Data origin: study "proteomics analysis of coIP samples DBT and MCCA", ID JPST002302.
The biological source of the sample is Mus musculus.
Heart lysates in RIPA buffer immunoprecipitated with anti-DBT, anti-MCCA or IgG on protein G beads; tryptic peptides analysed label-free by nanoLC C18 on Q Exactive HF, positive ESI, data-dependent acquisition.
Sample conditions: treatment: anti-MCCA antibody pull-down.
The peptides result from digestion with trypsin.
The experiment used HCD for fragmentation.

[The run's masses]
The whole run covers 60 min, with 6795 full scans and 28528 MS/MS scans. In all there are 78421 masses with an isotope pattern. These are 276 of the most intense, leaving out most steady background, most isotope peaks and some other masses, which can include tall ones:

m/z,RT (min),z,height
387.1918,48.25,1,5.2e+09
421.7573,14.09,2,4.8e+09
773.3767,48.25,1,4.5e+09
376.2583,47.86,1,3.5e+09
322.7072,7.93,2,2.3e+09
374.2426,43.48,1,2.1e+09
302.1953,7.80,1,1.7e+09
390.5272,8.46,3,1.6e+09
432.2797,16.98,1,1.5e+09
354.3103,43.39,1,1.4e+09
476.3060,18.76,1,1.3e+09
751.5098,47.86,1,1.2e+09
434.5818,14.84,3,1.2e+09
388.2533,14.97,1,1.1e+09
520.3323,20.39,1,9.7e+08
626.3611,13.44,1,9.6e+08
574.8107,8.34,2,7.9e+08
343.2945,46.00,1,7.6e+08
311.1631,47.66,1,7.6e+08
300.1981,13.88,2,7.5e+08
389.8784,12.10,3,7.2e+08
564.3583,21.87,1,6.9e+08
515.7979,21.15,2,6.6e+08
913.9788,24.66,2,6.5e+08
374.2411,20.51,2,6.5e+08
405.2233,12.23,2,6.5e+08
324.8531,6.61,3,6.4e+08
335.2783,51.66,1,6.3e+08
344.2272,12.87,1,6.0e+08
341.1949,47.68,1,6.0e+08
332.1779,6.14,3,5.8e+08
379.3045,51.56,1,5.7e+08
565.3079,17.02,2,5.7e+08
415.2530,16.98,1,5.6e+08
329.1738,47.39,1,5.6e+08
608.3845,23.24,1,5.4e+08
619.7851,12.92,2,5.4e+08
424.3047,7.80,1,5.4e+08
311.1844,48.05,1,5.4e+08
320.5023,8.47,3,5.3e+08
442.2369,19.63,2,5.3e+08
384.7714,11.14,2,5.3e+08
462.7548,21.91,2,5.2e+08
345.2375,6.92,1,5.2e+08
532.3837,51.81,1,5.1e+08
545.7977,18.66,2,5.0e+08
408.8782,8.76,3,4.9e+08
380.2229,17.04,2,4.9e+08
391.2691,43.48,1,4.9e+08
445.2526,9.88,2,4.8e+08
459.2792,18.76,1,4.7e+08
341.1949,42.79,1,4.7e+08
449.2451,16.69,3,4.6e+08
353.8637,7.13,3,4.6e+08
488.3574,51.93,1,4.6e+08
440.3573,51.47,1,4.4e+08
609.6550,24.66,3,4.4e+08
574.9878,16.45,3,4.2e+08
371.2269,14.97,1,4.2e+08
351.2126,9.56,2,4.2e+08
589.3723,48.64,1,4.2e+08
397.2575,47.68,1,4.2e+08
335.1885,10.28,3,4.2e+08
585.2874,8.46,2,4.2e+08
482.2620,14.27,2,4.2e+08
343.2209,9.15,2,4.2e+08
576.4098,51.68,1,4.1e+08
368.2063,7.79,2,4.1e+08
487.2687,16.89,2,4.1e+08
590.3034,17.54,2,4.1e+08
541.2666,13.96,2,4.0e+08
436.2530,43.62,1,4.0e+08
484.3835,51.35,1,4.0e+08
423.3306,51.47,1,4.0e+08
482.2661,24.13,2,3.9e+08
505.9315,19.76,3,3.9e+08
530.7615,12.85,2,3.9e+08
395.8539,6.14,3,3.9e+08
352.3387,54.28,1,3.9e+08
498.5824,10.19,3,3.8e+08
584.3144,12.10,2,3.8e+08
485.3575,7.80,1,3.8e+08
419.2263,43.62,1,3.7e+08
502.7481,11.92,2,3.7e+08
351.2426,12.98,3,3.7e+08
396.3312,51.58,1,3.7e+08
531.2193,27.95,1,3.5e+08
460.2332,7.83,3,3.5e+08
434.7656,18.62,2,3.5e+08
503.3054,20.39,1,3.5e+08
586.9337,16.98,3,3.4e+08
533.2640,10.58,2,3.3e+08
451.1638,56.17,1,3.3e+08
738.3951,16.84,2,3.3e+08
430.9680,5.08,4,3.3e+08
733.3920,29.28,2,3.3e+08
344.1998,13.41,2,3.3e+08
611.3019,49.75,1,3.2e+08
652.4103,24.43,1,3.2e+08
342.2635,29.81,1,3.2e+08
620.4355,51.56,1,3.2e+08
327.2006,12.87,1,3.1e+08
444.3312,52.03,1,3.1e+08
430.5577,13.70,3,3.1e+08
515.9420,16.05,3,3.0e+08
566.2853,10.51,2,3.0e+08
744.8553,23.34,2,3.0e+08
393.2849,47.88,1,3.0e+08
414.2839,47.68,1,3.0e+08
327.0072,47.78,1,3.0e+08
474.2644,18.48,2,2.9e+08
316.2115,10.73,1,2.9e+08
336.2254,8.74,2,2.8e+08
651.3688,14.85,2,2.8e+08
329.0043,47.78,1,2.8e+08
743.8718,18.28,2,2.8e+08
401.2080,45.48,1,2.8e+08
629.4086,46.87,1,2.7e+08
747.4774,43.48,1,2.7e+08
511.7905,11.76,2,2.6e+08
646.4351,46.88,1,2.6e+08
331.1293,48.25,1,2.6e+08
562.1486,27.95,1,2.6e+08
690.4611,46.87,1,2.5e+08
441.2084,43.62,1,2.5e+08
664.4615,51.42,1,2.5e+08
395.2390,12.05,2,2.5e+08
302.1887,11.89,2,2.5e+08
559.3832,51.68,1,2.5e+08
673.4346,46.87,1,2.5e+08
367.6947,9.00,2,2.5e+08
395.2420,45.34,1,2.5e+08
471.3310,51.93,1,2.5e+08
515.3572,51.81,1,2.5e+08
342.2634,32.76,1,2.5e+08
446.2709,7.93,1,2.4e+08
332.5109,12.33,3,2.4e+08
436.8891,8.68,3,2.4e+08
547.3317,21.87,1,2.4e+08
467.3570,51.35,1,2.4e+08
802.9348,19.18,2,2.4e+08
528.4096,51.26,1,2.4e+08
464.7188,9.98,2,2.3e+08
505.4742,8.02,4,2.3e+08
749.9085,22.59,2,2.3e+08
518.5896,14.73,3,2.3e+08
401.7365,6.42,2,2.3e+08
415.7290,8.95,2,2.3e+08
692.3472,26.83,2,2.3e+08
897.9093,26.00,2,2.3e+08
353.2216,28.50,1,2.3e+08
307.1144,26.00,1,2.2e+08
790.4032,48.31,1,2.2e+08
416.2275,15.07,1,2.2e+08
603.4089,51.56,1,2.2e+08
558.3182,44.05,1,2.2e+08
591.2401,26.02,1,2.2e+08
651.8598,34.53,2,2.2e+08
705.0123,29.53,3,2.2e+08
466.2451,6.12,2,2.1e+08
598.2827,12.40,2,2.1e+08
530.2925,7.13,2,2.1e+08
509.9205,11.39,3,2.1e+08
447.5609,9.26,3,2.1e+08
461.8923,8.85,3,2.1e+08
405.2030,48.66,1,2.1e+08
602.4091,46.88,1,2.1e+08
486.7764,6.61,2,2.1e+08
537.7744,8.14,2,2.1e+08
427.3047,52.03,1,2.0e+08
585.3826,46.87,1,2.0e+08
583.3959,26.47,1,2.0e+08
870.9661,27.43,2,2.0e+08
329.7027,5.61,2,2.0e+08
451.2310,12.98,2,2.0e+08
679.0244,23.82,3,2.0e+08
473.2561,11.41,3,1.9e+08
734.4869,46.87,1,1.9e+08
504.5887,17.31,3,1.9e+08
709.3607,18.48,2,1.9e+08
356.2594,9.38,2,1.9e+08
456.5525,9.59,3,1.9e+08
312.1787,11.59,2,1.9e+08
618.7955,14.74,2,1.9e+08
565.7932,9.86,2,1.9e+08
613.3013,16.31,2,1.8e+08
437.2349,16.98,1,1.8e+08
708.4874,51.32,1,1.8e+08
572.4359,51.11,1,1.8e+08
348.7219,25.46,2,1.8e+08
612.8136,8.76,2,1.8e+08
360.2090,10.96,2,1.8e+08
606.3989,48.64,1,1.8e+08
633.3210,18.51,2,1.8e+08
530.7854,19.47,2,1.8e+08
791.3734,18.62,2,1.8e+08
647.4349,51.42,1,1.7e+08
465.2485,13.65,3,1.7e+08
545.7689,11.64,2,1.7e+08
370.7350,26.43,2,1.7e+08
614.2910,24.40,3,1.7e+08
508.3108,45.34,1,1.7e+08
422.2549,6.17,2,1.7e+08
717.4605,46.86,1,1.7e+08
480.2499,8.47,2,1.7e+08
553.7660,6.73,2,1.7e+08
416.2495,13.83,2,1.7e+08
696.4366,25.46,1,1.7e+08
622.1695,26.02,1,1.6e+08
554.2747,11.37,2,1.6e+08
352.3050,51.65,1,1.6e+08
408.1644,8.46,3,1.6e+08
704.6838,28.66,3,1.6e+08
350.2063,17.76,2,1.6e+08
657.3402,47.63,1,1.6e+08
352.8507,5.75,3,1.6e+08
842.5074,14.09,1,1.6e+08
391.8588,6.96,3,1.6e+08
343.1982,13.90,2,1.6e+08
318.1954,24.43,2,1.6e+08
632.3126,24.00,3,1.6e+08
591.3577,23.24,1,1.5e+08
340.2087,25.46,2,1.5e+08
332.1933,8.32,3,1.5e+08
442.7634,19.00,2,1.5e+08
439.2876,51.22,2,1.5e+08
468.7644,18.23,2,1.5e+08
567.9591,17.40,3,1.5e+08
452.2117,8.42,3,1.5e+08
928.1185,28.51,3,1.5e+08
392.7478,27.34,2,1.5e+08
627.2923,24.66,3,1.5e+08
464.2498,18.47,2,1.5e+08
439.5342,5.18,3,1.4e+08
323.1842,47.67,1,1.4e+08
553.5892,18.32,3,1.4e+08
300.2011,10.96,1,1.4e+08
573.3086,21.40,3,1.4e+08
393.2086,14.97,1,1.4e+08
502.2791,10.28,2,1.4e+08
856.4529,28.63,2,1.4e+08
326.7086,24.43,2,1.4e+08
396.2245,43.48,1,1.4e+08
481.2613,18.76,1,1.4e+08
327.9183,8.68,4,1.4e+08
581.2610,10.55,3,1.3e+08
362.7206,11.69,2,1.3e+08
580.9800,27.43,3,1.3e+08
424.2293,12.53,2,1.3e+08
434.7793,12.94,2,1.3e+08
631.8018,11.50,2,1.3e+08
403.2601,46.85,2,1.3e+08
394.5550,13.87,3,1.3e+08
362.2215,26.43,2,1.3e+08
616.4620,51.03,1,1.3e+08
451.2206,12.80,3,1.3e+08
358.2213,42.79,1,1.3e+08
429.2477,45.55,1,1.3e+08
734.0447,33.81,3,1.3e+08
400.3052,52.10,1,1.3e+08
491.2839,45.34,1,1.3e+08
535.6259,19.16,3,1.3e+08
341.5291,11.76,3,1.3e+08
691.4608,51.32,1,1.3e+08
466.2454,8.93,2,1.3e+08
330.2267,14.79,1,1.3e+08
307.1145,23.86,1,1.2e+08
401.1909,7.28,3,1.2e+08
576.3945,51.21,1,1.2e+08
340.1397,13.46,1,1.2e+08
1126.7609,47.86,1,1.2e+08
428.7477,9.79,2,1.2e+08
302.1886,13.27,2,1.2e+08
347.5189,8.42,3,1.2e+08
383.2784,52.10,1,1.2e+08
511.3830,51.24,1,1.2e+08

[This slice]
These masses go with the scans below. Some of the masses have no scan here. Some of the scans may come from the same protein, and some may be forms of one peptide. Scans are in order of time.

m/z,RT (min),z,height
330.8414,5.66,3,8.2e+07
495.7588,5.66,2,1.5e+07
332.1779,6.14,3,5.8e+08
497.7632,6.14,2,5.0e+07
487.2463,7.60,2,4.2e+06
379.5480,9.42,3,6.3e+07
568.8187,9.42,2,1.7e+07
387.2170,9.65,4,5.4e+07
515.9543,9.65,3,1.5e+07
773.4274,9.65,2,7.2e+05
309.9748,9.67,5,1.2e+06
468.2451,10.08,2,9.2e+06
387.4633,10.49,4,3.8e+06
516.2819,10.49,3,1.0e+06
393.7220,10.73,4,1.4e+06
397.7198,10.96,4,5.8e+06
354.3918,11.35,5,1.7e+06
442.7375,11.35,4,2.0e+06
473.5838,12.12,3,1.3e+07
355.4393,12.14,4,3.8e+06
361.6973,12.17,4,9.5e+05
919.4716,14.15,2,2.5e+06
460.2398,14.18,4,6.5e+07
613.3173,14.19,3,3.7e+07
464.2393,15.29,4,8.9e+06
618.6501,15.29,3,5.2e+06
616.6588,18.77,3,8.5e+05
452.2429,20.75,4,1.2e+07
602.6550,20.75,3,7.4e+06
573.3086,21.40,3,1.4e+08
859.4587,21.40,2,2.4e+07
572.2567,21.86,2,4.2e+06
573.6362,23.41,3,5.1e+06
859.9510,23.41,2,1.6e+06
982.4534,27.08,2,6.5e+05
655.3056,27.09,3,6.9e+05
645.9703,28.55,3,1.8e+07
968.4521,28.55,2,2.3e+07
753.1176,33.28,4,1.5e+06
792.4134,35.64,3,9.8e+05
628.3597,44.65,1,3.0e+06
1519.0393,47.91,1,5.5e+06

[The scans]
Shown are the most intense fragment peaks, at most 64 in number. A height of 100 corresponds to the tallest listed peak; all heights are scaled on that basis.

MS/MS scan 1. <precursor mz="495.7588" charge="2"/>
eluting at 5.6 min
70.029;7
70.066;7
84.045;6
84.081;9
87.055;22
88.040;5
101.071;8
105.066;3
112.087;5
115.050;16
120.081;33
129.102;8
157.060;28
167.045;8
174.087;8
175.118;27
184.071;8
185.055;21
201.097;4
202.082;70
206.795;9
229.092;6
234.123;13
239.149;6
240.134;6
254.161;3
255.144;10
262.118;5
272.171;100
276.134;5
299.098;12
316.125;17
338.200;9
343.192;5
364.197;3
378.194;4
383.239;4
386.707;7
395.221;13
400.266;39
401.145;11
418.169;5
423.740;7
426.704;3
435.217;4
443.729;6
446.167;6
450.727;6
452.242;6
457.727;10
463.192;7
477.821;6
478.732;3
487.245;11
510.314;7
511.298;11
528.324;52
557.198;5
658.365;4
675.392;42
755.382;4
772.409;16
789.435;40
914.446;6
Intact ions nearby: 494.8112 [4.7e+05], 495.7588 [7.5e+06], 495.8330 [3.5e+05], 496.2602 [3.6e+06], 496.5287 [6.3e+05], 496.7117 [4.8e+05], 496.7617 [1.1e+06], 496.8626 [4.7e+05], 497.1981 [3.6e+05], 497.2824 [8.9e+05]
Explained peaks:
imm P 70.066
imm Q-NH3 84.045
imm K-NH3 84.081
imm N 87.055
imm Q 101.071
imm R-NH3 112.087
imm F 120.081
a2 174.087
y1 175.118
b2-H2O 184.071
b2-NH3 185.055
int(NN-CO) 201.097
b2 202.082
int(NN) 229.092
int(NF-CO) 234.123
y2-H2O 254.161
y2-NH3 255.144
int(NF) 262.118
y2 272.171
int(FQ) 276.134
b3-NH3 299.098
b3 316.125
y5²⁺ 338.200
y3-NH3 383.239
y6-NH3²⁺ 386.707
y6²⁺ 395.221
y3 400.266
y7-NH3²⁺ 443.729
b4-NH3 446.167
y7²⁺ 452.242
b4 463.192
precursor-NH3²⁺ 487.245
y4-H2O 510.314
y4-NH3 511.298
y4 528.324
y5-NH3 658.365
y5 675.392
y6-NH3 772.409
y6 789.435
Sequences that fit:
#1 SNNFQKPR	near certain, 99%

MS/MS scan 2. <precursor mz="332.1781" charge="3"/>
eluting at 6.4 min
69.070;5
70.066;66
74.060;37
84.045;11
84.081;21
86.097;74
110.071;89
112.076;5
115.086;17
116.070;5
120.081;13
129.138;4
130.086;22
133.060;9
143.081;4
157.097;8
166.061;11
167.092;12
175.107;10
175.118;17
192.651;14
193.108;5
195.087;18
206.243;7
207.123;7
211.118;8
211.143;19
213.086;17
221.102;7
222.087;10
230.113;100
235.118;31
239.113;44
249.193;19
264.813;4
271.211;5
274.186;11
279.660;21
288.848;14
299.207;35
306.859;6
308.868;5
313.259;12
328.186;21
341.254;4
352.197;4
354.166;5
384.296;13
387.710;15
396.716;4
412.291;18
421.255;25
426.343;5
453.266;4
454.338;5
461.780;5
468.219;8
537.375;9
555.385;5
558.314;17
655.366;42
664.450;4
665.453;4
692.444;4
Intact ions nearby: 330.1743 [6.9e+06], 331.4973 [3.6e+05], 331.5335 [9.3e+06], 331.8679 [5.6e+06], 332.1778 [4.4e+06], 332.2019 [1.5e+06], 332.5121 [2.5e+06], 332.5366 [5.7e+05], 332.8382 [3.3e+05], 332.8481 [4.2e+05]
Explained peaks:
imm P 70.066
a1 74.060
imm H 110.071
imm F 120.081
a2 175.107
y1 175.118
y6³⁺ 264.813
y2 274.186
y4²⁺ 279.660
y5²⁺ 328.186
y6²⁺ 396.716
y3 421.255
y4 558.314
y5 655.366
Sequences that fit:
#1 TTHPHFVR	near certain, 99%

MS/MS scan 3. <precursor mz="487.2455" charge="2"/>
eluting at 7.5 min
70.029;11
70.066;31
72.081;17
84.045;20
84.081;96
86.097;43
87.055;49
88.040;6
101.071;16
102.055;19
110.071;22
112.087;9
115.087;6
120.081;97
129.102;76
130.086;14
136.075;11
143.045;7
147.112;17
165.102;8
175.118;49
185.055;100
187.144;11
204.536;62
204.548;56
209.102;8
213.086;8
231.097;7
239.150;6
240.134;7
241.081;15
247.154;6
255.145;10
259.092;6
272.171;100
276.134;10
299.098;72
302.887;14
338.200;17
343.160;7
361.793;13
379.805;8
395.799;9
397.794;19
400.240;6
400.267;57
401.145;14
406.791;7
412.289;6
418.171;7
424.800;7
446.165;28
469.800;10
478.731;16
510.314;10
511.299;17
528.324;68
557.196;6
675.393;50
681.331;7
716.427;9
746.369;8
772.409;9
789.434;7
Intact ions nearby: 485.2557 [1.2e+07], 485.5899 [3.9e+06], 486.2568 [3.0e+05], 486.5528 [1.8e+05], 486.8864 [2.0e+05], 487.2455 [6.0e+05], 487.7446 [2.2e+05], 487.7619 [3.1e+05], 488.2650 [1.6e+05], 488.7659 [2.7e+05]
Relative to scan 1, this peptide measures about 17.03 Da lighter. The peaks in common include scan 1's y1, y2, y3, y4, y5, y5²⁺ and y6. Shifted by that mass: that scan's b2 to 185.055, b3 to 299.098, b4 to 446.165.
Explained peaks:
imm P 70.066
imm Q-NH3 84.045
imm K-NH3 84.081
imm N 87.055
imm Q 101.071
imm R-NH3 112.087
imm F 120.081
y1 175.118
b2 185.055
y2-NH3 255.145
y2 272.171
int(FQ) 276.134
b3 299.098
y5²⁺ 338.200
y3 400.267
a4 418.171
b4 446.165
precursor-NH3²⁺ 478.731
y4-H2O 510.314
y4-NH3 511.299
y4 528.324
b5-NH3 557.196
y5 675.393
y6-NH3 772.409
y6 789.434
Sequences that fit:
#1 SN(-17.03)NFQKPR	likely, 75%

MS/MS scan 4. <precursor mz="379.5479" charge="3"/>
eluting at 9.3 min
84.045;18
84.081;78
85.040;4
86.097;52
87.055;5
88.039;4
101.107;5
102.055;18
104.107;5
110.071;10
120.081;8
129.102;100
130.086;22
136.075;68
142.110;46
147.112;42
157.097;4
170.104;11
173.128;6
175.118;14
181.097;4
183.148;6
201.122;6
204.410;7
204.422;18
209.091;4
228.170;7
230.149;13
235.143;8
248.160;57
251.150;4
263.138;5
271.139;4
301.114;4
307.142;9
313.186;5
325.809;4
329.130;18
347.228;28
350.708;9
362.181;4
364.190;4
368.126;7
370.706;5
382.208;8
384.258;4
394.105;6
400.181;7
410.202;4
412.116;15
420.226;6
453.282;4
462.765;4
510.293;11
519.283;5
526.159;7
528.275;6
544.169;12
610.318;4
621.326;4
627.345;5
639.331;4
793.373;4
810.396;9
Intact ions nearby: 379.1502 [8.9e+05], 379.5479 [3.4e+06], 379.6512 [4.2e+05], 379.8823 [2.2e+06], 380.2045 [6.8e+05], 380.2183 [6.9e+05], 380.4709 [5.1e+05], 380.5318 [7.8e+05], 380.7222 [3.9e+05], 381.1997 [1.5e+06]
Explained peaks:
imm E-H2O 84.045
imm K-NH3 84.081
imm N 87.055
imm K 101.107
imm E 102.055
y1-H2O 129.102
y1-NH3 130.086
imm Y 136.075
y1 147.112
b2 228.170
y2-H2O 230.149
y2 248.160
int(VGN) 271.139
int(GNE) 301.114
y3 347.228
b4 384.258
int(VGNE) 400.181
y4 510.293
y9²⁺ 519.283
b6-NH3 610.318
y5-H2O 621.326
b6 627.345
y5 639.331
y7-NH3 793.373
y7 810.396
Sequences that fit:
#1 VKVGNEYVTK	near certain, 99%

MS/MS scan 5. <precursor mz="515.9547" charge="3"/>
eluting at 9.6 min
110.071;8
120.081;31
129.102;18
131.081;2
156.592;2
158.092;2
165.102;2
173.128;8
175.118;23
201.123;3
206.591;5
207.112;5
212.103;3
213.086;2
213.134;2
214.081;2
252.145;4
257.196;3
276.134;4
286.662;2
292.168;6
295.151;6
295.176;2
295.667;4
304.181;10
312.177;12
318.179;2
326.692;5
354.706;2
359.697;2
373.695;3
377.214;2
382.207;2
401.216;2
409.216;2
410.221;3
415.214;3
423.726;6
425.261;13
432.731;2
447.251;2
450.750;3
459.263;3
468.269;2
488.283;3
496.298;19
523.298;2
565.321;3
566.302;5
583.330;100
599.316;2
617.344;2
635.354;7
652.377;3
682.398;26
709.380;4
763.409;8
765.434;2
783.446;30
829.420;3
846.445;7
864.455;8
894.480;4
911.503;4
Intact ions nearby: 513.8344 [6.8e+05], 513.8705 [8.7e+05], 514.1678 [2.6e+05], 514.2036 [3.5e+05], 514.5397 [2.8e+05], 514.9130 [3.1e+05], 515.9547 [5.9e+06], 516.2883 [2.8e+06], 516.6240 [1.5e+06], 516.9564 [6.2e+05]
Explained peaks:
imm H 110.071
imm F 120.081
b2²⁺ 129.102
y2²⁺ 156.592
y1-NH3 158.092
int(TV-CO) 173.128
y1 175.118
int(TV) 201.123
y3²⁺ 213.134
b2 257.196
int(FQ) 276.134
y5²⁺ 292.168
y2-NH3 295.151
y2 312.177
b6²⁺ 318.179
b7-NH3²⁺ 373.695
b7²⁺ 382.207
int(SALH) 409.216
b8-H2O²⁺ 423.726
y3 425.261
b8²⁺ 432.731
y8-H2O²⁺ 447.251
b5 488.283
y4 496.298
y5-H2O 565.321
y5-NH3 566.302
y5 583.330
b6-H2O 617.344
b6 635.354
y6 682.398
y13²⁺ 709.380
b7 763.409
y7-H2O 765.434
y7 783.446
b8-H2O 846.445
b8 864.455
y8-NH3 894.480
y8 911.503
Sequences that fit:
#1 KKGSSFQTVSALHR	near certain, 99%

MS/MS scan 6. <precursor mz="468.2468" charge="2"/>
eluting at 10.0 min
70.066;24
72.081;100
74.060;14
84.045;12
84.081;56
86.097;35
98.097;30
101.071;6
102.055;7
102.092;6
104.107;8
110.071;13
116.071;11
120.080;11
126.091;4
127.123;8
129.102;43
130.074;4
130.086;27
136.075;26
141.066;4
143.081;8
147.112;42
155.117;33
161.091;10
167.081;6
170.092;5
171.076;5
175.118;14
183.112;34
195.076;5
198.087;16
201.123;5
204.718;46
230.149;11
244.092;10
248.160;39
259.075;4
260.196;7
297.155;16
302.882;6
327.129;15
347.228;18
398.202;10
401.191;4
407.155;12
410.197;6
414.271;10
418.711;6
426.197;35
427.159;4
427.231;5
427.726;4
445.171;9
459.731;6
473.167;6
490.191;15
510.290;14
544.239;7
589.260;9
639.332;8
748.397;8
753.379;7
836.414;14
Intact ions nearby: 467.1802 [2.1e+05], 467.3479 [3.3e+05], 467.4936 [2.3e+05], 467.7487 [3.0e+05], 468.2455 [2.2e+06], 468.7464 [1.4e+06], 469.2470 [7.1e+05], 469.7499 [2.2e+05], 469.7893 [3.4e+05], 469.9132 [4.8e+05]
Relative to scan 4, the neutral mass is about 201.14 Da lighter. Shared peaks include that scan's y1, y2, y3, y4 and y5. Shifted by that mass: scan 4's b4 to 183.112 (b2 here), b6 to 426.197 (b4 here).
Explained peaks:
imm V 72.081
imm T 74.060
imm E-H2O 84.045
imm K-NH3 84.081
a1 98.097
imm E 102.055
b1 126.091
y1-H2O 129.102
y1-NH3 130.086
imm Y 136.075
y1 147.112
a2 155.117
b2 183.112
int(VT) 201.123
y2-H2O 230.149
int(NE) 244.092
y2 248.160
b3 297.155
y3 347.228
a4 398.202
int(NEY) 407.155
b4 426.197
precursor-NH3²⁺ 459.731
y4 510.290
b5 589.260
y5 639.332
y6 753.379
Sequences that fit:
#1 (+26.02)-VGNEYVTK	likely, 75%

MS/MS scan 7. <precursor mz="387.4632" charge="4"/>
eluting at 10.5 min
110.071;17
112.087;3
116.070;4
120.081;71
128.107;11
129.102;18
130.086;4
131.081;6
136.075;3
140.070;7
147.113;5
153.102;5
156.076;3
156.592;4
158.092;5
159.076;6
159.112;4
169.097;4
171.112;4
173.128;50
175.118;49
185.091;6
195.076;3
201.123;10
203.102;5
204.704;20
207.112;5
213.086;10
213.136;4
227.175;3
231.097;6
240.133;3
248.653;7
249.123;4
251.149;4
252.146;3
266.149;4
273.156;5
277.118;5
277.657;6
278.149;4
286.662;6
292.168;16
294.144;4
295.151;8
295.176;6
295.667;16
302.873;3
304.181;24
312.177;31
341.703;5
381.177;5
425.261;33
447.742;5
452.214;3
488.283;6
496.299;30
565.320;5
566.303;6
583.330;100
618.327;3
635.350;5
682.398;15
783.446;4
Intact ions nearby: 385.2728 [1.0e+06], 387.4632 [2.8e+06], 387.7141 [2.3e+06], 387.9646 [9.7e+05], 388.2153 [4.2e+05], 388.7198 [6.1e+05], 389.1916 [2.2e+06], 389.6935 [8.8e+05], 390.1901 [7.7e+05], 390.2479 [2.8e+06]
Compared with scan 5, the neutral mass is about 0.98 Da heavier. Shared peaks include that scan's y2²⁺, y3, y3²⁺, y4, y5, y5²⁺, y6 and y7.
Explained peaks:
imm H 110.071
imm R-NH3 112.087
imm F 120.081
b2²⁺ 129.102
int(SA-CO) 131.081
y2²⁺ 156.592
y1-NH3 158.092
int(SA) 159.076
int(TV-CO) 173.128
y1 175.118
int(TV) 201.123
int(Q(+0.98)T-CO) 203.102
int(Q(+0.98)T-H2O) 213.086
y3²⁺ 213.136
int(Q(+0.98)T) 231.097
y4²⁺ 248.653
int(FQ(+0.98)-CO) 249.123
int(LH) 251.149
int(KGS) 273.156
int(FQ(+0.98)) 277.118
y5²⁺ 292.168
y2-NH3 295.151
y2 312.177
y6²⁺ 341.703
y3 425.261
y8-H2O²⁺ 447.742
b5 488.283
y4 496.299
y5-H2O 565.320
y5-NH3 566.303
y5 583.330
b6 635.350
y6 682.398
y7 783.446
Sequences that fit:
#1 KKGSSFQ(+0.98)TVSALHR	very likely, 90%
#2 KKGSSFQTVSALHR at M+1	long shot, 10%

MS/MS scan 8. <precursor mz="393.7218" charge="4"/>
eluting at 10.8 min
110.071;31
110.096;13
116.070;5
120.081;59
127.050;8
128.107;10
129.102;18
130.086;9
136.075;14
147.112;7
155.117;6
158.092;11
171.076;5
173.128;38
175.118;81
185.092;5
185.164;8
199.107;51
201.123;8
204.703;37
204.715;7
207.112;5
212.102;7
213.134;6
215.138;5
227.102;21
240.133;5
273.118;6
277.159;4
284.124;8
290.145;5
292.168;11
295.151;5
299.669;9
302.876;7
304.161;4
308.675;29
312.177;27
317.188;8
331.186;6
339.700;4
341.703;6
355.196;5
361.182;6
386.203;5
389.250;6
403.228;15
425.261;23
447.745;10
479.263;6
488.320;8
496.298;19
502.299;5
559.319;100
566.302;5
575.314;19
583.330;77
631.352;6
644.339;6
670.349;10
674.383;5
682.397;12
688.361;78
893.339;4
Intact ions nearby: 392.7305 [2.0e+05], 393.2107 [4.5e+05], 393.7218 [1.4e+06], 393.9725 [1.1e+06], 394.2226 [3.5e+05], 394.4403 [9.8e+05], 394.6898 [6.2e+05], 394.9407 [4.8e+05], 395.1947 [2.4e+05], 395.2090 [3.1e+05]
Against scan 5, the neutral mass is about 26.02 Da heavier. Shared peaks include that scan's y1, y2, y3, y3²⁺, y4, y5, y5²⁺ and y6. Moved by the same mass, divided by the ion's charge: that scan's b6²⁺ to 331.186.
Explained peaks:
imm H 110.071
imm F 120.081
b1 155.117
y1-NH3 158.092
y1 175.118
y3²⁺ 213.134
y5²⁺ 292.168
y2-NH3 295.151
y2 312.177
b6²⁺ 331.186
y6²⁺ 341.703
y13⁴⁺ 355.196
y3 425.261
y8-NH3²⁺ 447.745
y4 496.298
y5-NH3 566.302
y5 583.330
b6-NH3 644.339
y6 682.397
Sequences that fit:
#1 (+26.02)-KKGSSFQTVSALHR	toss-up, 55%

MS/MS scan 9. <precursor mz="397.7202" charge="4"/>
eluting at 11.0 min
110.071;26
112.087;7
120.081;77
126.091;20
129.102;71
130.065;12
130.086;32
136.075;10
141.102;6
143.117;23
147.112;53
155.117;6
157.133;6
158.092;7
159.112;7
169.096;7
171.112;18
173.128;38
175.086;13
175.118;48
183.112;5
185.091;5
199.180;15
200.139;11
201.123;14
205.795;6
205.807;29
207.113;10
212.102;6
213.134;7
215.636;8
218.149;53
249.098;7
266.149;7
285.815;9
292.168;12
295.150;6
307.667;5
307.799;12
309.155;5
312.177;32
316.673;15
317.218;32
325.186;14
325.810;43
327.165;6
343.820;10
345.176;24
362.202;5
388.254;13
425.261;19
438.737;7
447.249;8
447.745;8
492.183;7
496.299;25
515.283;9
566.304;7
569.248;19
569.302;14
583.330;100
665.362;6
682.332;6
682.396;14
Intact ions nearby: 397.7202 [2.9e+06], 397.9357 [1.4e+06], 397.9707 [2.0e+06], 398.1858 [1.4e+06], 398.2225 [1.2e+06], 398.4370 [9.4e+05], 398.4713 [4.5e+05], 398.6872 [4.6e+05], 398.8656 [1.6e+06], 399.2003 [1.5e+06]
Explained peaks:
imm H 110.071
imm R-NH3 112.087
imm F 120.081
b2-H2O²⁺ 141.102
a1 143.117
y1-NH3 158.092
b1 171.112
y1 175.118
y3²⁺ 213.134
y5²⁺ 292.168
y2-NH3 295.150
y2 312.177
y3 425.261
y8-H2O²⁺ 447.249
y8-NH3²⁺ 447.745
y4 496.299
y5-NH3 566.304
y5 583.330
y6 682.396
Sequences that fit:
#1 (+42.01)-KKGSSFQTVSALHR	toss-up, 50%

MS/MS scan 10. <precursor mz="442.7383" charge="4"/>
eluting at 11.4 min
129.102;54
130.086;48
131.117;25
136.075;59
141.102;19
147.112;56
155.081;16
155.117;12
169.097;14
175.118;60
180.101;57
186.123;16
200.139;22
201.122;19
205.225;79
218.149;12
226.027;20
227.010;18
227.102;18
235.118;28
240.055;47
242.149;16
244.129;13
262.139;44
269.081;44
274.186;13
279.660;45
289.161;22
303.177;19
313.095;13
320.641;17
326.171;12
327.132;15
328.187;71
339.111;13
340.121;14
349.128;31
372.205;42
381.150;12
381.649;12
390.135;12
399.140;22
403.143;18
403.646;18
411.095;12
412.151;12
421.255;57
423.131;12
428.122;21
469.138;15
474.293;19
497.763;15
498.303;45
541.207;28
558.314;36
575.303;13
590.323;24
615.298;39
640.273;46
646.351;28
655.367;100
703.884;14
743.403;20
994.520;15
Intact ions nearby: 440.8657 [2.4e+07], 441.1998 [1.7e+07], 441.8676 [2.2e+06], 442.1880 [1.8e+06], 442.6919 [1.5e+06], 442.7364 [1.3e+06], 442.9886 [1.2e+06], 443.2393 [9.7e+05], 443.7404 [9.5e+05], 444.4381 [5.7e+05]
Against scan 2, this peptide measures about 773.41 Da heavier. The peaks in common include that scan's y1, y2, y3, y4, y4²⁺, y5 and y5²⁺.
Explained peaks:
y1 175.118
y2 274.186
y4²⁺ 279.660
y5²⁺ 328.187
y3 421.255
y8²⁺ 497.763
y4 558.314
y9²⁺ 590.323
y5 655.367
y11²⁺ 703.884
y8 994.520
Sequences that fit:
#1 LM(+15.99)TNLK(+57.02)TTHPHFVR	very likely, 90%

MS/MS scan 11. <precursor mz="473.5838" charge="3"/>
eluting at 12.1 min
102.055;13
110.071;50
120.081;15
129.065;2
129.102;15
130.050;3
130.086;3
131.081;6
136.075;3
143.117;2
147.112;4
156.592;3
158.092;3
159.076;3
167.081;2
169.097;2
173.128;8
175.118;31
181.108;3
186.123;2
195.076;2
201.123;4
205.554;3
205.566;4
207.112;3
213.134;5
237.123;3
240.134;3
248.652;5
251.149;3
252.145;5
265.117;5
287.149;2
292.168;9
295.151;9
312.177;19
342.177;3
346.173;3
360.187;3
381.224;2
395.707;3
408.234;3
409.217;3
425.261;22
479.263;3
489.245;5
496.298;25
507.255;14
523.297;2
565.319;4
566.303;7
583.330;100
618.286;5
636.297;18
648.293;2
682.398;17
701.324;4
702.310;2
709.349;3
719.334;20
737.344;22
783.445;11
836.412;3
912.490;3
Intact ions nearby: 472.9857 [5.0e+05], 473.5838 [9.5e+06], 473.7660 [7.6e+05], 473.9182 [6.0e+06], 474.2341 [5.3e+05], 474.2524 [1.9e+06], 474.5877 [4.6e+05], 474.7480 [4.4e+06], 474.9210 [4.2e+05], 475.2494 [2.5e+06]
Compared with scan 7, the neutral mass is about 128.09 Da lighter. Shared peaks include scan 7's y3, y3²⁺, y4, y4²⁺, y5, y5²⁺, y6 and y7. Shifted by that mass: scan 7's b5 to 360.187 (b4 here), b6 to 507.255 (b5 here).
Explained peaks:
imm H 110.071
imm F 120.081
int(SA-CO) 131.081
y2²⁺ 156.592
y1-NH3 158.092
int(SA) 159.076
b2-NH3 169.097
int(TV-CO) 173.128
y1 175.118
b2 186.123
int(TV) 201.123
y3²⁺ 213.134
y4²⁺ 248.652
int(LH) 251.149
y5²⁺ 292.168
y2-NH3 295.151
y2 312.177
b4-H2O 342.177
b4 360.187
y3-NH3 408.234
int(SALH) 409.217
y3 425.261
a5 479.263
b5-H2O 489.245
y4 496.298
b5 507.255
y5-H2O 565.319
y5-NH3 566.303
y5 583.330
b6-H2O 618.286
b6 636.297
y6 682.398
a7 709.349
b7-H2O 719.334
b7 737.344
y7 783.445
b8 836.412
y8 912.490
Sequences that fit:
#1 KGSSFQ(+0.98)TVSALHR	near certain, 99%

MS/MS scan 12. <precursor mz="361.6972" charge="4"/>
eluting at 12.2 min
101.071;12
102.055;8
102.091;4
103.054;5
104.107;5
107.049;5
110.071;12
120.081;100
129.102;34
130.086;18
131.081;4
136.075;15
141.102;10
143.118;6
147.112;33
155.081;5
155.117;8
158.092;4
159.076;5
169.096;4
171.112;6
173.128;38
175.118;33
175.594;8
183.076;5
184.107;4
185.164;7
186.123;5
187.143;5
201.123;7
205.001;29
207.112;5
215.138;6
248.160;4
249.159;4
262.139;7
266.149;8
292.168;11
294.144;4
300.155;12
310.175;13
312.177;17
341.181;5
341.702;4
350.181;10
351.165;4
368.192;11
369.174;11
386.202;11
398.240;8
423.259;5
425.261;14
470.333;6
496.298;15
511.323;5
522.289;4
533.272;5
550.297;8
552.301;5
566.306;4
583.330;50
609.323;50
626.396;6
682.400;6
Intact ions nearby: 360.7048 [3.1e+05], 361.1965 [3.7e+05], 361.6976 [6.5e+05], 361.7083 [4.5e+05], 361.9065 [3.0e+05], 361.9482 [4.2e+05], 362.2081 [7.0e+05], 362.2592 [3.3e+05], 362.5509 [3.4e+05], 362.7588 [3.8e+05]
Explained peaks:
imm Q 101.071
imm H 110.071
imm F 120.081
int(SA-CO) 131.081
b1 155.117
y1-NH3 158.092
int(SA) 159.076
int(TV-CO) 173.128
y1 175.118
int(TV) 201.123
y5²⁺ 292.168
y2 312.177
y6²⁺ 341.702
b4-H2O 368.192
b4-NH3 369.174
b4 386.202
y3 425.261
y4 496.298
b5 533.272
y5-NH3 566.306
y5 583.330
y6 682.400
Sequences that fit:
#1 (+26.02)-KGSSFQTVSALHR	long shot, 35%

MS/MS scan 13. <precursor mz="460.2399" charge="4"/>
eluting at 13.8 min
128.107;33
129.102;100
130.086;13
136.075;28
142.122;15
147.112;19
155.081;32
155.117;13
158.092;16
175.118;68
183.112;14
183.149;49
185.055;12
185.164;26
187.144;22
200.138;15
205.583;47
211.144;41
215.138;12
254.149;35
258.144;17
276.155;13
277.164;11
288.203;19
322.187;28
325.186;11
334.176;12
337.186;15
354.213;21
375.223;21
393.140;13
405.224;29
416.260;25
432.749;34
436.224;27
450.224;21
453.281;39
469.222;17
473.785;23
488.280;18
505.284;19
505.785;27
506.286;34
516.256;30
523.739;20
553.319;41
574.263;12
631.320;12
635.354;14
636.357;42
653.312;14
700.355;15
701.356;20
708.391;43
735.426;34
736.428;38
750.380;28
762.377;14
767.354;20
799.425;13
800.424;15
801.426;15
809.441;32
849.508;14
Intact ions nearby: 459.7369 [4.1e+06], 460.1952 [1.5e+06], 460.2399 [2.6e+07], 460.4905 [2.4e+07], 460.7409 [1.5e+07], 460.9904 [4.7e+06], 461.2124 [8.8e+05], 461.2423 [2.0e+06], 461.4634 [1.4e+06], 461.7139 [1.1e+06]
Explained peaks:
y1-NH3 158.092
y1 175.118
b2-NH3 183.112
b2 200.138
int(PGV) 254.149
y4²⁺ 277.164
y2 288.203
int(NPL) 325.186
b4 354.213
y3 416.260
b5 453.281
y8²⁺ 505.284
y4 553.319
y5-CH4SO 636.357
y5 700.355
y6-CH4SO 735.426
y13-H2O²⁺ 762.377
y6 799.425
Sequences that fit:
#1 KAPGVM(+15.99)DNPLVM(+15.99)HQLR	near certain, 99%

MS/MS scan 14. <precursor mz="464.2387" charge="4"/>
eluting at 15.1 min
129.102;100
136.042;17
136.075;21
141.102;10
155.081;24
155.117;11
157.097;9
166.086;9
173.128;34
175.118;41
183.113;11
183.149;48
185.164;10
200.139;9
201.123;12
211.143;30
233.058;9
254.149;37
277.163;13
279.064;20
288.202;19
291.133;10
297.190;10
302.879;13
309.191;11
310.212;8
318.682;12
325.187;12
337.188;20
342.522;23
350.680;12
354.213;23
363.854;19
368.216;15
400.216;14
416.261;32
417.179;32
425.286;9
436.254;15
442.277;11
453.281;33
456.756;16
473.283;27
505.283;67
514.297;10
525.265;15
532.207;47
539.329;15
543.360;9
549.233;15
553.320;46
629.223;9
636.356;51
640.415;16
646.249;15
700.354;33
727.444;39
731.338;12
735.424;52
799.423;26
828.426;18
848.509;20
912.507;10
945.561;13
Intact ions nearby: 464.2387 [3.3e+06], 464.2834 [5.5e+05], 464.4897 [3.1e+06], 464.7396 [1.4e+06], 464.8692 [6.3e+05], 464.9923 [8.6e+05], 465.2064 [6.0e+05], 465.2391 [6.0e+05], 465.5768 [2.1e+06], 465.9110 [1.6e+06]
Against scan 13, the neutral mass is about 16.00 Da heavier. The peaks in common include scan 13's y1, y2, y3, y4, y4²⁺, y5, y6 and y8²⁺.
Explained peaks:
y1 175.118
b2-NH3 183.113
b2 200.139
int(PGV) 254.149
y4²⁺ 277.163
y2 288.202
b3 297.190
int(PLV) 310.212
y5-CH4SO²⁺ 318.682
int(NPL) 325.187
y8³⁺ 337.188
y5²⁺ 350.680
b4 354.213
y6-CH4SO²⁺ 368.216
y6²⁺ 400.216
y3 416.261
int(PGVM(+31.99)) 417.179
a5 425.286
b5-NH3 436.254
b5 453.281
y7²⁺ 456.756
y8-CH4SO²⁺ 473.283
y8²⁺ 505.283
int(PGVM(+31.99)D) 532.207
y4 553.320
y5-CH4SO 636.356
int(PGVM(+31.99)DN) 646.249
y5 700.354
b7 731.338
y6-CH4SO 735.424
y6 799.423
y7-CH4SO 848.509
y7 912.507
y8-CH4SO 945.561
Sequences that fit:
#1 KAPGVM(+31.99)DNPLVM(+15.99)HQLR	very likely, 85%

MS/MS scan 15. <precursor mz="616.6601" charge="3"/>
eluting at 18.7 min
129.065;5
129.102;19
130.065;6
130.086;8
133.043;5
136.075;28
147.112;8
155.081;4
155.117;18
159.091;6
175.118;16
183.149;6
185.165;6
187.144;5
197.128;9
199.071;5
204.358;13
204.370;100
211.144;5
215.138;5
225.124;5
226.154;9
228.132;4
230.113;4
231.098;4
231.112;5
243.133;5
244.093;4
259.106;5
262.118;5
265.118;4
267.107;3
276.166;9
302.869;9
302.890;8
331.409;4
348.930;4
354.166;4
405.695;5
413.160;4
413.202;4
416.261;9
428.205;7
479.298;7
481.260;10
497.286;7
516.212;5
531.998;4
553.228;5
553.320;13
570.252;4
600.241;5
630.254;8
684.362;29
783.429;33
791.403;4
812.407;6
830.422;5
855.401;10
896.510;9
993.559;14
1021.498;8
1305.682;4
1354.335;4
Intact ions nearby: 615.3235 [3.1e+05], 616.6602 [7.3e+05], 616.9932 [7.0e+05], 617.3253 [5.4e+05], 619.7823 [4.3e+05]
Compared with scan 13, this peptide measures about 10.03 Da heavier. Recurring here: that scan's y1, y3 and y4.
Explained peaks:
b1 155.117
y1 175.118
b2 226.154
y3 416.261
b8²⁺ 428.205
b5 479.298
int(LVMH) 481.260
y8²⁺ 497.286
int(PGVM(+15.99)D) 516.212
y4 553.320
int(PGVM(+15.99)DN) 630.254
y5 684.362
y6 783.429
b8-CH4SO 791.403
b8 855.401
y7 896.510
y8 993.559
Sequences that fit:
#1 (+26.02)-KAPGVM(+15.99)DNPLVMHQLR	likely, 80%

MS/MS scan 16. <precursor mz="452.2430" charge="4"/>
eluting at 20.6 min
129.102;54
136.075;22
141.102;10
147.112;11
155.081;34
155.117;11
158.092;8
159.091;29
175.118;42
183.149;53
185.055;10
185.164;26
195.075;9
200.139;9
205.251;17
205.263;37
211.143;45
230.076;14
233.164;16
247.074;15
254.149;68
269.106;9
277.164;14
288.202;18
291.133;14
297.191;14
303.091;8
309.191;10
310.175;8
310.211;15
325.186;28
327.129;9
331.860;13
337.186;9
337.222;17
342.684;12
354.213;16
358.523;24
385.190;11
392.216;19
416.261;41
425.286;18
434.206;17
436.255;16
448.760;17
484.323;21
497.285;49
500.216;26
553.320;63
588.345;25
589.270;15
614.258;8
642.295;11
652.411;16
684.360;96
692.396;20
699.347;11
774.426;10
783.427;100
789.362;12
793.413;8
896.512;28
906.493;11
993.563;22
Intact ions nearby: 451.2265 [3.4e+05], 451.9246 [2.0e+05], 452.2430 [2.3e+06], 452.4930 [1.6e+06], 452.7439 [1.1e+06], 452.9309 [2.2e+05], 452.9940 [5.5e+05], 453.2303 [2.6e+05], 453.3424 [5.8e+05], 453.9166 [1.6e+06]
Relative to scan 13, the neutral mass is about 31.99 Da lighter. Shared peaks include that scan's b2, b4, y1, y2, y3, y4 and y4²⁺.
Explained peaks:
int(PG) 155.081
y1-NH3 158.092
y1 175.118
int(PL-CO) 183.149
b2 200.139
int(PL) 211.143
int(DN) 230.076
int(MD) 247.074
int(PGV) 254.149
int(MH) 269.106
y4²⁺ 277.164
y2 288.202
b3 297.191
int(PLV) 310.211
int(NPL) 325.186
int(DNP) 327.129
y8³⁺ 331.860
b4-NH3 337.186
y5²⁺ 342.684
b4 354.213
int(PGVM) 385.190
y6²⁺ 392.216
y3 416.261
b5-NH3 436.255
y7²⁺ 448.760
y8²⁺ 497.285
int(PGVMD) 500.216
y4 553.320
int(PGVMDN) 614.258
y5 684.360
b7 699.347
y6 783.427
y7 896.512
y8 993.563
Sequences that fit:
#1 KAPGVMDNPLVMHQLR	near certain, 99%

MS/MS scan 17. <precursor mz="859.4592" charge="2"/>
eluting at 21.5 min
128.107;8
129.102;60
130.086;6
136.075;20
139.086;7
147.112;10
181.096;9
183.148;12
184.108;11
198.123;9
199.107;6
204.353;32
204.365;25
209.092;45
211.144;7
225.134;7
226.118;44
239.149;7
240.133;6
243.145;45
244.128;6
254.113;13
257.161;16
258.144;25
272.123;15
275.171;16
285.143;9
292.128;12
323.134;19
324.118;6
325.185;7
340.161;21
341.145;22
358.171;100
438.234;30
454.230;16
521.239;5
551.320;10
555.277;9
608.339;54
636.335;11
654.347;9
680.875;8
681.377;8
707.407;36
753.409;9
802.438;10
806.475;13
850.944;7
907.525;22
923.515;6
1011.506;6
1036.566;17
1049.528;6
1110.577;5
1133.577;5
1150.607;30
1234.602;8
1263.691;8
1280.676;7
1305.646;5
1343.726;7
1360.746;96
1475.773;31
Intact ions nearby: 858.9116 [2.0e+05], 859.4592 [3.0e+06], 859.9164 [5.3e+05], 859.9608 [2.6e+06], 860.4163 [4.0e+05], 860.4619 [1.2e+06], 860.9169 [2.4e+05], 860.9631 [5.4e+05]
Explained peaks:
y1-H2O 129.102
y1-NH3 130.086
imm Y 136.075
y1 147.112
int(PL-CO) 183.148
int(PL) 211.144
b2-H2O 225.134
b2-NH3 226.118
b2 243.145
int(KD) 244.128
y2-H2O 257.161
y2-NH3 258.144
y2 275.171
int(YQ) 292.128
int(PLN) 325.185
b3-H2O 340.161
b3-NH3 341.145
b3 358.171
y3 438.234
int(PLNE) 454.230
y4 551.320
int(PLNET) 555.277
y5 608.339
int(PLNETV) 654.347
y12²⁺ 680.875
y12²⁺ iso1 681.377
y6 707.407
y14²⁺ 802.438
y7 806.475
precursor-NH3²⁺ 850.944
y8 907.525
b9 1011.506
y9 1036.566
b10 1110.577
y10-NH3 1133.577
y10 1150.607
y11 1263.691
b12 1280.676
y12-NH3 1343.726
y12 1360.746
y13 1475.773
Sequences that fit:
#1 NKDPLNETVVGLYQK	near certain, 99%

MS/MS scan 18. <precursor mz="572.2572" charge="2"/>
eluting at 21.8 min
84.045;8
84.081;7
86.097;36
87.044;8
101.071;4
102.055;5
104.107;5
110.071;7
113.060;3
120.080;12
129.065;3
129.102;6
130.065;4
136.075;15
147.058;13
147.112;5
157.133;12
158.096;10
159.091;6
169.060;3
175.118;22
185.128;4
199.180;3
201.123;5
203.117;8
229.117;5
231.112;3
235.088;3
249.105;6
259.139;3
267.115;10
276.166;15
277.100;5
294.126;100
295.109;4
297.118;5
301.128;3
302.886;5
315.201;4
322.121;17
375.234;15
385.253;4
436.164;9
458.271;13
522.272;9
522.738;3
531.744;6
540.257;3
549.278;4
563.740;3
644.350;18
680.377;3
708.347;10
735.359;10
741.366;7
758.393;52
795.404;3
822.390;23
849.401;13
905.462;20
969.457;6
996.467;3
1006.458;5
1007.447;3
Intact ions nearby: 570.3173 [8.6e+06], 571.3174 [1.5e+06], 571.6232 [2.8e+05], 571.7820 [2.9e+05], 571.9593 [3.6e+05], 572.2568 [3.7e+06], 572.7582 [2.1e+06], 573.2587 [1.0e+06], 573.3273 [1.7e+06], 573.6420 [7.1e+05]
Explained peaks:
imm F 120.080
a1 147.058
imm W 159.091
y1 175.118
int(VT) 201.123
y2-NH3 259.139
y2 276.166
a2 294.126
int(NW) 301.128
b2 322.121
y3 375.234
b3 436.164
y4-CH4SO 458.271
y4 522.272
precursor-CH4SO²⁺ 540.257
precursor-NH3²⁺ 563.740
y5-CH4SO 644.350
y5 708.347
y6-CH4SO 758.393
y6 822.390
y7-CH4SO 905.462
y7 969.457
Sequences that fit:
#1 (+43.01)-MFNWM(+15.99)VTR	very likely, 85%

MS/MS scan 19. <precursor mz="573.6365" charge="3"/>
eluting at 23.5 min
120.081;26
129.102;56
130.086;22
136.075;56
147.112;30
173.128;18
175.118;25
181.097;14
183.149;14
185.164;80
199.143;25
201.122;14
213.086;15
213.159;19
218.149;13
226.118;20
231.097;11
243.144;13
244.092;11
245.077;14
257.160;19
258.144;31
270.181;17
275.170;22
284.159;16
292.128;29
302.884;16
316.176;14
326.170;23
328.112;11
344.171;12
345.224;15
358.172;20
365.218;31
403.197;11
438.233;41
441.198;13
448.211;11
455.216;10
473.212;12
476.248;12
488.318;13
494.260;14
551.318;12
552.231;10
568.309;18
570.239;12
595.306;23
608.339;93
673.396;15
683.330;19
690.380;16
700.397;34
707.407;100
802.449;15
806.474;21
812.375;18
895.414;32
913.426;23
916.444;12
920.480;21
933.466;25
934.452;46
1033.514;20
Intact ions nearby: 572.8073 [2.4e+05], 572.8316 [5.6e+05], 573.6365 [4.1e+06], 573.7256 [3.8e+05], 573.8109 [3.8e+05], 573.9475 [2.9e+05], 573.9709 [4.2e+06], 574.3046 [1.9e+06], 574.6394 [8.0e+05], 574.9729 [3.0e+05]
Relative to scan 17, this peptide measures about 0.98 Da heavier. Shared peaks include scan 17's b3, y1, y2, y3, y4, y5, y6 and y7.
Explained peaks:
y1-H2O 129.102
y1-NH3 130.086
imm Y 136.075
y1 147.112
int(TV-CO) 173.128
int(VV) 199.143
int(TV) 201.122
int(DP) 213.086
b2-NH3 226.118
int(ET) 231.097
b2 243.144
int(N(+0.98)E) 245.077
y2-H2O 257.160
y2-NH3 258.144
int(VGL) 270.181
y2 275.170
int(YQ) 292.128
int(DPL) 326.170
b3 358.172
y3 438.233
int(DPLN(+0.98)) 441.198
b8-H2O²⁺ 448.211
int(PLN(+0.98)E) 455.216
y4 551.318
b5 568.309
y5 608.339
b6 683.330
y6-NH3 690.380
y6 707.407
y7 806.474
b7 812.375
b8-H2O 895.414
b8 913.426
Sequences that fit:
#1 NKDPLN(+0.98)ETVVGLYQK	near certain, 99%

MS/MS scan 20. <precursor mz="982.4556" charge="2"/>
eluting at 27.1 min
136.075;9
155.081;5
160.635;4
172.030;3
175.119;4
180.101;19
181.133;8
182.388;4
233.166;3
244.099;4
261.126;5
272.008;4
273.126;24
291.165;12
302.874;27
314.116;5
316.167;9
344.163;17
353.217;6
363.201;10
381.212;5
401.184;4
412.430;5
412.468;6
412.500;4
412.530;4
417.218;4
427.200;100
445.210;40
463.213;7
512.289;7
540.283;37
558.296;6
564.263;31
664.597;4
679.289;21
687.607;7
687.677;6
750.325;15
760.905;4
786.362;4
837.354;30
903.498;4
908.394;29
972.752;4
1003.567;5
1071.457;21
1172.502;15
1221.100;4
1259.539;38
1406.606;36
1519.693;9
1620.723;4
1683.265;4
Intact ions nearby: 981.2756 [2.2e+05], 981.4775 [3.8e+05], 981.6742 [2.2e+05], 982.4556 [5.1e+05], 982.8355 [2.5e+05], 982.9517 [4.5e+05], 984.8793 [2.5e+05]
Explained peaks:
imm Y 136.075
b2 273.126
y3 291.165
a3 316.167
b3 344.163
a4 417.218
b4-H2O 427.200
b4 445.210
y5 463.213
b5-H2O 540.283
b5 558.296
y6 564.263
y7 679.289
y8 750.325
y9 837.354
y10 908.394
y11 1071.457
y12 1172.502
y13 1259.539
y14 1406.606
y15 1519.693
y16 1620.723
Sequences that fit:
#1 (+27.99)-LMATLFSTYASADTGDSGK	very likely, 90%

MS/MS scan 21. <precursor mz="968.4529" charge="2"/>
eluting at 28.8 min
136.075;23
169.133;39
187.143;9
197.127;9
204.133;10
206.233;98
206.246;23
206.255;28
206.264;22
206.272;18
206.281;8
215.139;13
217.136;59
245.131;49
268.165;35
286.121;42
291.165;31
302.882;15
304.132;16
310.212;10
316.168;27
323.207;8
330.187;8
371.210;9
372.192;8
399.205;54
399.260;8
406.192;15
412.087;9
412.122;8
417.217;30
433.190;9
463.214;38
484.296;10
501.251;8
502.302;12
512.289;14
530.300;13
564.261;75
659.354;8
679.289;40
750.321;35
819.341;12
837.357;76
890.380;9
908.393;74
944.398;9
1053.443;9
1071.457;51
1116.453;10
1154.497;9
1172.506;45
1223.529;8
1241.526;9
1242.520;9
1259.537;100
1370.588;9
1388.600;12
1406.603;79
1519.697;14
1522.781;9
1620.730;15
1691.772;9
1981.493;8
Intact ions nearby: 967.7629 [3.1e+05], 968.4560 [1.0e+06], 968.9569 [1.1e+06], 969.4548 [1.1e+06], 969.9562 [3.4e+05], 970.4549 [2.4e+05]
Compared with scan 20, this peptide measures about 28.01 Da lighter. Shared peaks include that scan's y9, y10, y11, y12, y13, y14, y15 and y16. Moved by the same mass: scan 20's b5 to 530.300.
Explained peaks:
imm Y 136.075
int(TL-CO) 187.143
int(TL-H2O) 197.127
y2 204.133
int(TL) 215.139
a2 217.136
b2 245.131
int(MAT-H2O) 286.121
y3 291.165
int(MAT) 304.132
b3 316.168
b4-H2O 399.205
y4 406.192
b4 417.217
y5 463.214
a5 502.302
b5-H2O 512.289
b5 530.300
y6 564.261
b6-H2O 659.354
y7 679.289
y8 750.321
y9-H2O 819.341
y9 837.357
y10-H2O 890.380
y10 908.393
y11-H2O 1053.443
y11 1071.457
y12-H2O 1154.497
y12 1172.506
y13-H2O 1241.526
y13-NH3 1242.520
y13 1259.537
y14-H2O 1388.600
y14 1406.603
y15 1519.697
y16 1620.730
y17 1691.772
Sequences that fit:
#1 LMATLFSTYASADTGDSGK	near certain, 99%

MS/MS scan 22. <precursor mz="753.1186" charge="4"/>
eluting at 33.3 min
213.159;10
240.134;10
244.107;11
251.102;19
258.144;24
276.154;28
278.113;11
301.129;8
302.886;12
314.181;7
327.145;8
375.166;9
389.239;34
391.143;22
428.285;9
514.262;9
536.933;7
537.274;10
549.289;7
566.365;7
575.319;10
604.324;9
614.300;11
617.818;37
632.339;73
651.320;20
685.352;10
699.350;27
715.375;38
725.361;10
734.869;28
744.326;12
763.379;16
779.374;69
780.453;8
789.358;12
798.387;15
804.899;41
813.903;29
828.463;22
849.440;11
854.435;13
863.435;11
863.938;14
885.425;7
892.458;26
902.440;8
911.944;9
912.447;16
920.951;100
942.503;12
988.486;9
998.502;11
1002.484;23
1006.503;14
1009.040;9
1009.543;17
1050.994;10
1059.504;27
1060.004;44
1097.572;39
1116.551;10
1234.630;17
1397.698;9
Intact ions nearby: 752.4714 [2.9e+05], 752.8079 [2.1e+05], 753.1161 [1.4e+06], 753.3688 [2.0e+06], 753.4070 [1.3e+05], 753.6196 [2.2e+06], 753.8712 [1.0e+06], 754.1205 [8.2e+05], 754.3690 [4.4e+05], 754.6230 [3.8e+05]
Explained peaks:
int(LV) 213.159
int(GW) 244.107
y2-H2O 258.144
y2 276.154
int(YN) 278.113
int(HY) 301.129
b3 314.181
int(NIM(+15.99)) 375.166
y3 389.239
int(M(+15.99)GW) 391.143
b5 514.262
b10²⁺ 549.289
y4 575.319
b17³⁺ 614.300
b11²⁺ 617.818
y5 632.339
b6 651.320
b12²⁺ 699.350
y6-CH4SO 715.375
b13²⁺ 734.869
b14²⁺ 763.379
y6 779.374
b7 798.387
b15-H2O²⁺ 804.899
b15²⁺ 813.903
y7-CH4SO 828.463
b16-H2O²⁺ 854.435
b16²⁺ 863.435
b16²⁺ iso1 863.938
b8 885.425
y7 892.458
b17-H2O²⁺ 911.944
b17-H2O²⁺ iso1 912.447
b17²⁺ 920.951
y8-CH4SO 942.503
y8-H2O 988.486
b9 998.502
b18²⁺ 1002.484
y8 1006.503
b19-NH3²⁺ 1050.994
b19²⁺ 1059.504
b19²⁺ iso1 1060.004
b10 1097.572
b11 1234.630
b12 1397.698
Sequences that fit:
#1 GKQEAHFSLVHYAGTVDYNIM(+15.99)GWLEK	near certain, 99%

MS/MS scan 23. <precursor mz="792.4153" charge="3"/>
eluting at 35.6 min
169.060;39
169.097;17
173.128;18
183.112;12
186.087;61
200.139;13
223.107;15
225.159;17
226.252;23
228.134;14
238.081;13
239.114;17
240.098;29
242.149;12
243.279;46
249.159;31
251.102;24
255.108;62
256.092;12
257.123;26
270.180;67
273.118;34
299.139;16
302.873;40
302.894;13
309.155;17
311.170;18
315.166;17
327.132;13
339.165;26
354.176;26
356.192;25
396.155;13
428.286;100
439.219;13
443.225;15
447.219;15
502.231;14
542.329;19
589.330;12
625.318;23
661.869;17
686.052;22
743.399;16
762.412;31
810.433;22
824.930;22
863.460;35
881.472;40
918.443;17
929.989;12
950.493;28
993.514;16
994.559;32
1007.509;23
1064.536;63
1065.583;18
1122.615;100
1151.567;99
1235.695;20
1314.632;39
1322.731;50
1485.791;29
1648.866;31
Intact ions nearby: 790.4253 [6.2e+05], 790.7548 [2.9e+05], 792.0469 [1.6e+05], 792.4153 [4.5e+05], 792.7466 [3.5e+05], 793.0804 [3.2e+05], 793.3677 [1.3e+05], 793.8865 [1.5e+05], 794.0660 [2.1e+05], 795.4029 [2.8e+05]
Explained peaks:
b2-NH3 169.060
b2 186.087
int(VQ-CO) 200.139
int(YS-CO) 223.107
int(VQ) 228.134
int(IGA) 242.149
int(YS) 251.102
b3-H2O 255.108
b3-NH3 256.092
int(QQ) 257.123
b3 273.118
int(YY-CO) 299.139
int(QSV) 315.166
int(YY) 327.132
b4-H2O 354.176
int(VQQ) 356.192
y3 439.219
int(QSVQ) 443.225
y5 625.318
y12²⁺ 661.869
y13²⁺ 743.399
y6 810.433
y14²⁺ 824.930
y7-H2O 863.460
y7 881.472
y16-NH3²⁺ 929.989
y17-H2O²⁺ 993.514
y8 994.559
y9 1065.583
y10 1122.615
y11 1235.695
y12 1322.731
y13 1485.791
y14 1648.866
Sequences that fit:
#1 GQSVQQVYYSIGALAK(+57.02)SVYEK	very likely, 90%

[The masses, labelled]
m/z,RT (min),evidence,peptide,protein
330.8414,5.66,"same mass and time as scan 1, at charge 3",SNNFQKPR,Myh6 (or a close relative)
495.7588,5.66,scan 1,SNNFQKPR,Myh6 (or a close relative)
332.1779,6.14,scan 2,TTHPHFVR,Myh6 (or a close relative)
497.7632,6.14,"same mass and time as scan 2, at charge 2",TTHPHFVR,Myh6 (or a close relative)
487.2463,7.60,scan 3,SN(-17.03)NFQKPR (uncertain),"Myh6 (or a close relative), if the peptide is right"
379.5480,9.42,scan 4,VKVGNEYVTK,Myh6 (or a close relative)
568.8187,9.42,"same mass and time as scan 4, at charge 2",VKVGNEYVTK,Myh6 (or a close relative)
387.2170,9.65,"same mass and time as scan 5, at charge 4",KKGSSFQTVSALHR,Myh6 (or a close relative)
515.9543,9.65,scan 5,KKGSSFQTVSALHR,Myh6 (or a close relative)
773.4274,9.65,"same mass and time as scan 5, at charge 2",KKGSSFQTVSALHR,Myh6 (or a close relative)
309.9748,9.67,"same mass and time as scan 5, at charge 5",KKGSSFQTVSALHR,Myh6 (or a close relative)
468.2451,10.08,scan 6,(+26.02)-VGNEYVTK (uncertain),"Myh6 (or a close relative), if the peptide is right"
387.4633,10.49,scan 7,KKGSSFQ(+0.98)TVSALHR,Myh6 (or a close relative)
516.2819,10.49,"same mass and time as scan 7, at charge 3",KKGSSFQ(+0.98)TVSALHR,Myh6 (or a close relative)
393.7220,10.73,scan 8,(+26.02)-KKGSSFQTVSALHR (uncertain),"Myh6 (or a close relative), if the peptide is right"
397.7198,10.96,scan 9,(+42.01)-KKGSSFQTVSALHR (only a guess),"Myh6 (or a close relative), if the peptide is right"
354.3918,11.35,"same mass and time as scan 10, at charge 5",LM(+15.99)TNLK(+57.02)TTHPHFVR,Myh6
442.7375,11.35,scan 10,LM(+15.99)TNLK(+57.02)TTHPHFVR,Myh6
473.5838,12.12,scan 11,KGSSFQ(+0.98)TVSALHR,Myh6 (or a close relative)
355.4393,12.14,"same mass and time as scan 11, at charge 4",KGSSFQ(+0.98)TVSALHR,Myh6 (or a close relative)
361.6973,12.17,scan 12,(+26.02)-KGSSFQTVSALHR (only a guess),"Myh6 (or a close relative), if the peptide is right"
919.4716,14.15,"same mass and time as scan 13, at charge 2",KAPGVM(+15.99)DNPLVM(+15.99)HQLR,Myh6
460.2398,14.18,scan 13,KAPGVM(+15.99)DNPLVM(+15.99)HQLR,Myh6
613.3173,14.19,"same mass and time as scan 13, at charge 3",KAPGVM(+15.99)DNPLVM(+15.99)HQLR,Myh6
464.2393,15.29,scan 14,KAPGVM(+31.99)DNPLVM(+15.99)HQLR,Myh6
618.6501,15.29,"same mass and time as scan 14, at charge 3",KAPGVM(+31.99)DNPLVM(+15.99)HQLR,Myh6
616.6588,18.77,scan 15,(+26.02)-KAPGVM(+15.99)DNPLVMHQLR (uncertain),"Myh6, if the peptide is right"
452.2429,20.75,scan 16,KAPGVMDNPLVMHQLR,Myh6
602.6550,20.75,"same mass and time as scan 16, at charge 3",KAPGVMDNPLVMHQLR,Myh6
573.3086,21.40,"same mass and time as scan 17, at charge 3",NKDPLNETVVGLYQK,Myh6 (or a close relative)
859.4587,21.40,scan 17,NKDPLNETVVGLYQK,Myh6 (or a close relative)
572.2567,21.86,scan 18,(+43.01)-MFNWM(+15.99)VTR,Myh6 (or a close relative)
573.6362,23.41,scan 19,NKDPLN(+0.98)ETVVGLYQK,Myh6 (or a close relative)
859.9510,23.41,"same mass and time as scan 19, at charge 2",NKDPLN(+0.98)ETVVGLYQK,Myh6 (or a close relative)
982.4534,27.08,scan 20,(+27.99)-LMATLFSTYASADTGDSGK,Myh6
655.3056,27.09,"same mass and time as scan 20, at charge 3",(+27.99)-LMATLFSTYASADTGDSGK,Myh6
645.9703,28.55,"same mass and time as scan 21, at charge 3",LMATLFSTYASADTGDSGK,Myh6
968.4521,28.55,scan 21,LMATLFSTYASADTGDSGK,Myh6
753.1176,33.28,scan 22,GKQEAHFSLVHYAGTVDYNIM(+15.99)GWLEK,Myh6
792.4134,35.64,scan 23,GQSVQQVYYSIGALAK(+57.02)SVYEK,Myh6
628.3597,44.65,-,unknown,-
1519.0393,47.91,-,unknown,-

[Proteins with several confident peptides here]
- Scans 1, 2, 4, 5, 7, 10, 11, 13, 14, 16, 17, 18, 19, 20, 21, 22 and 23: 12 peptides of Myosin-6 (Myh6, Q02566). These scans cover residues 405-443, 561-568, 572-612, 617-635, 641-654, 660-673 and 681-696 of its 1938 residues. 7 of the peptides could also come from a close relative. Scans 3, 6, 8, 9, 12 and 15 may belong here too.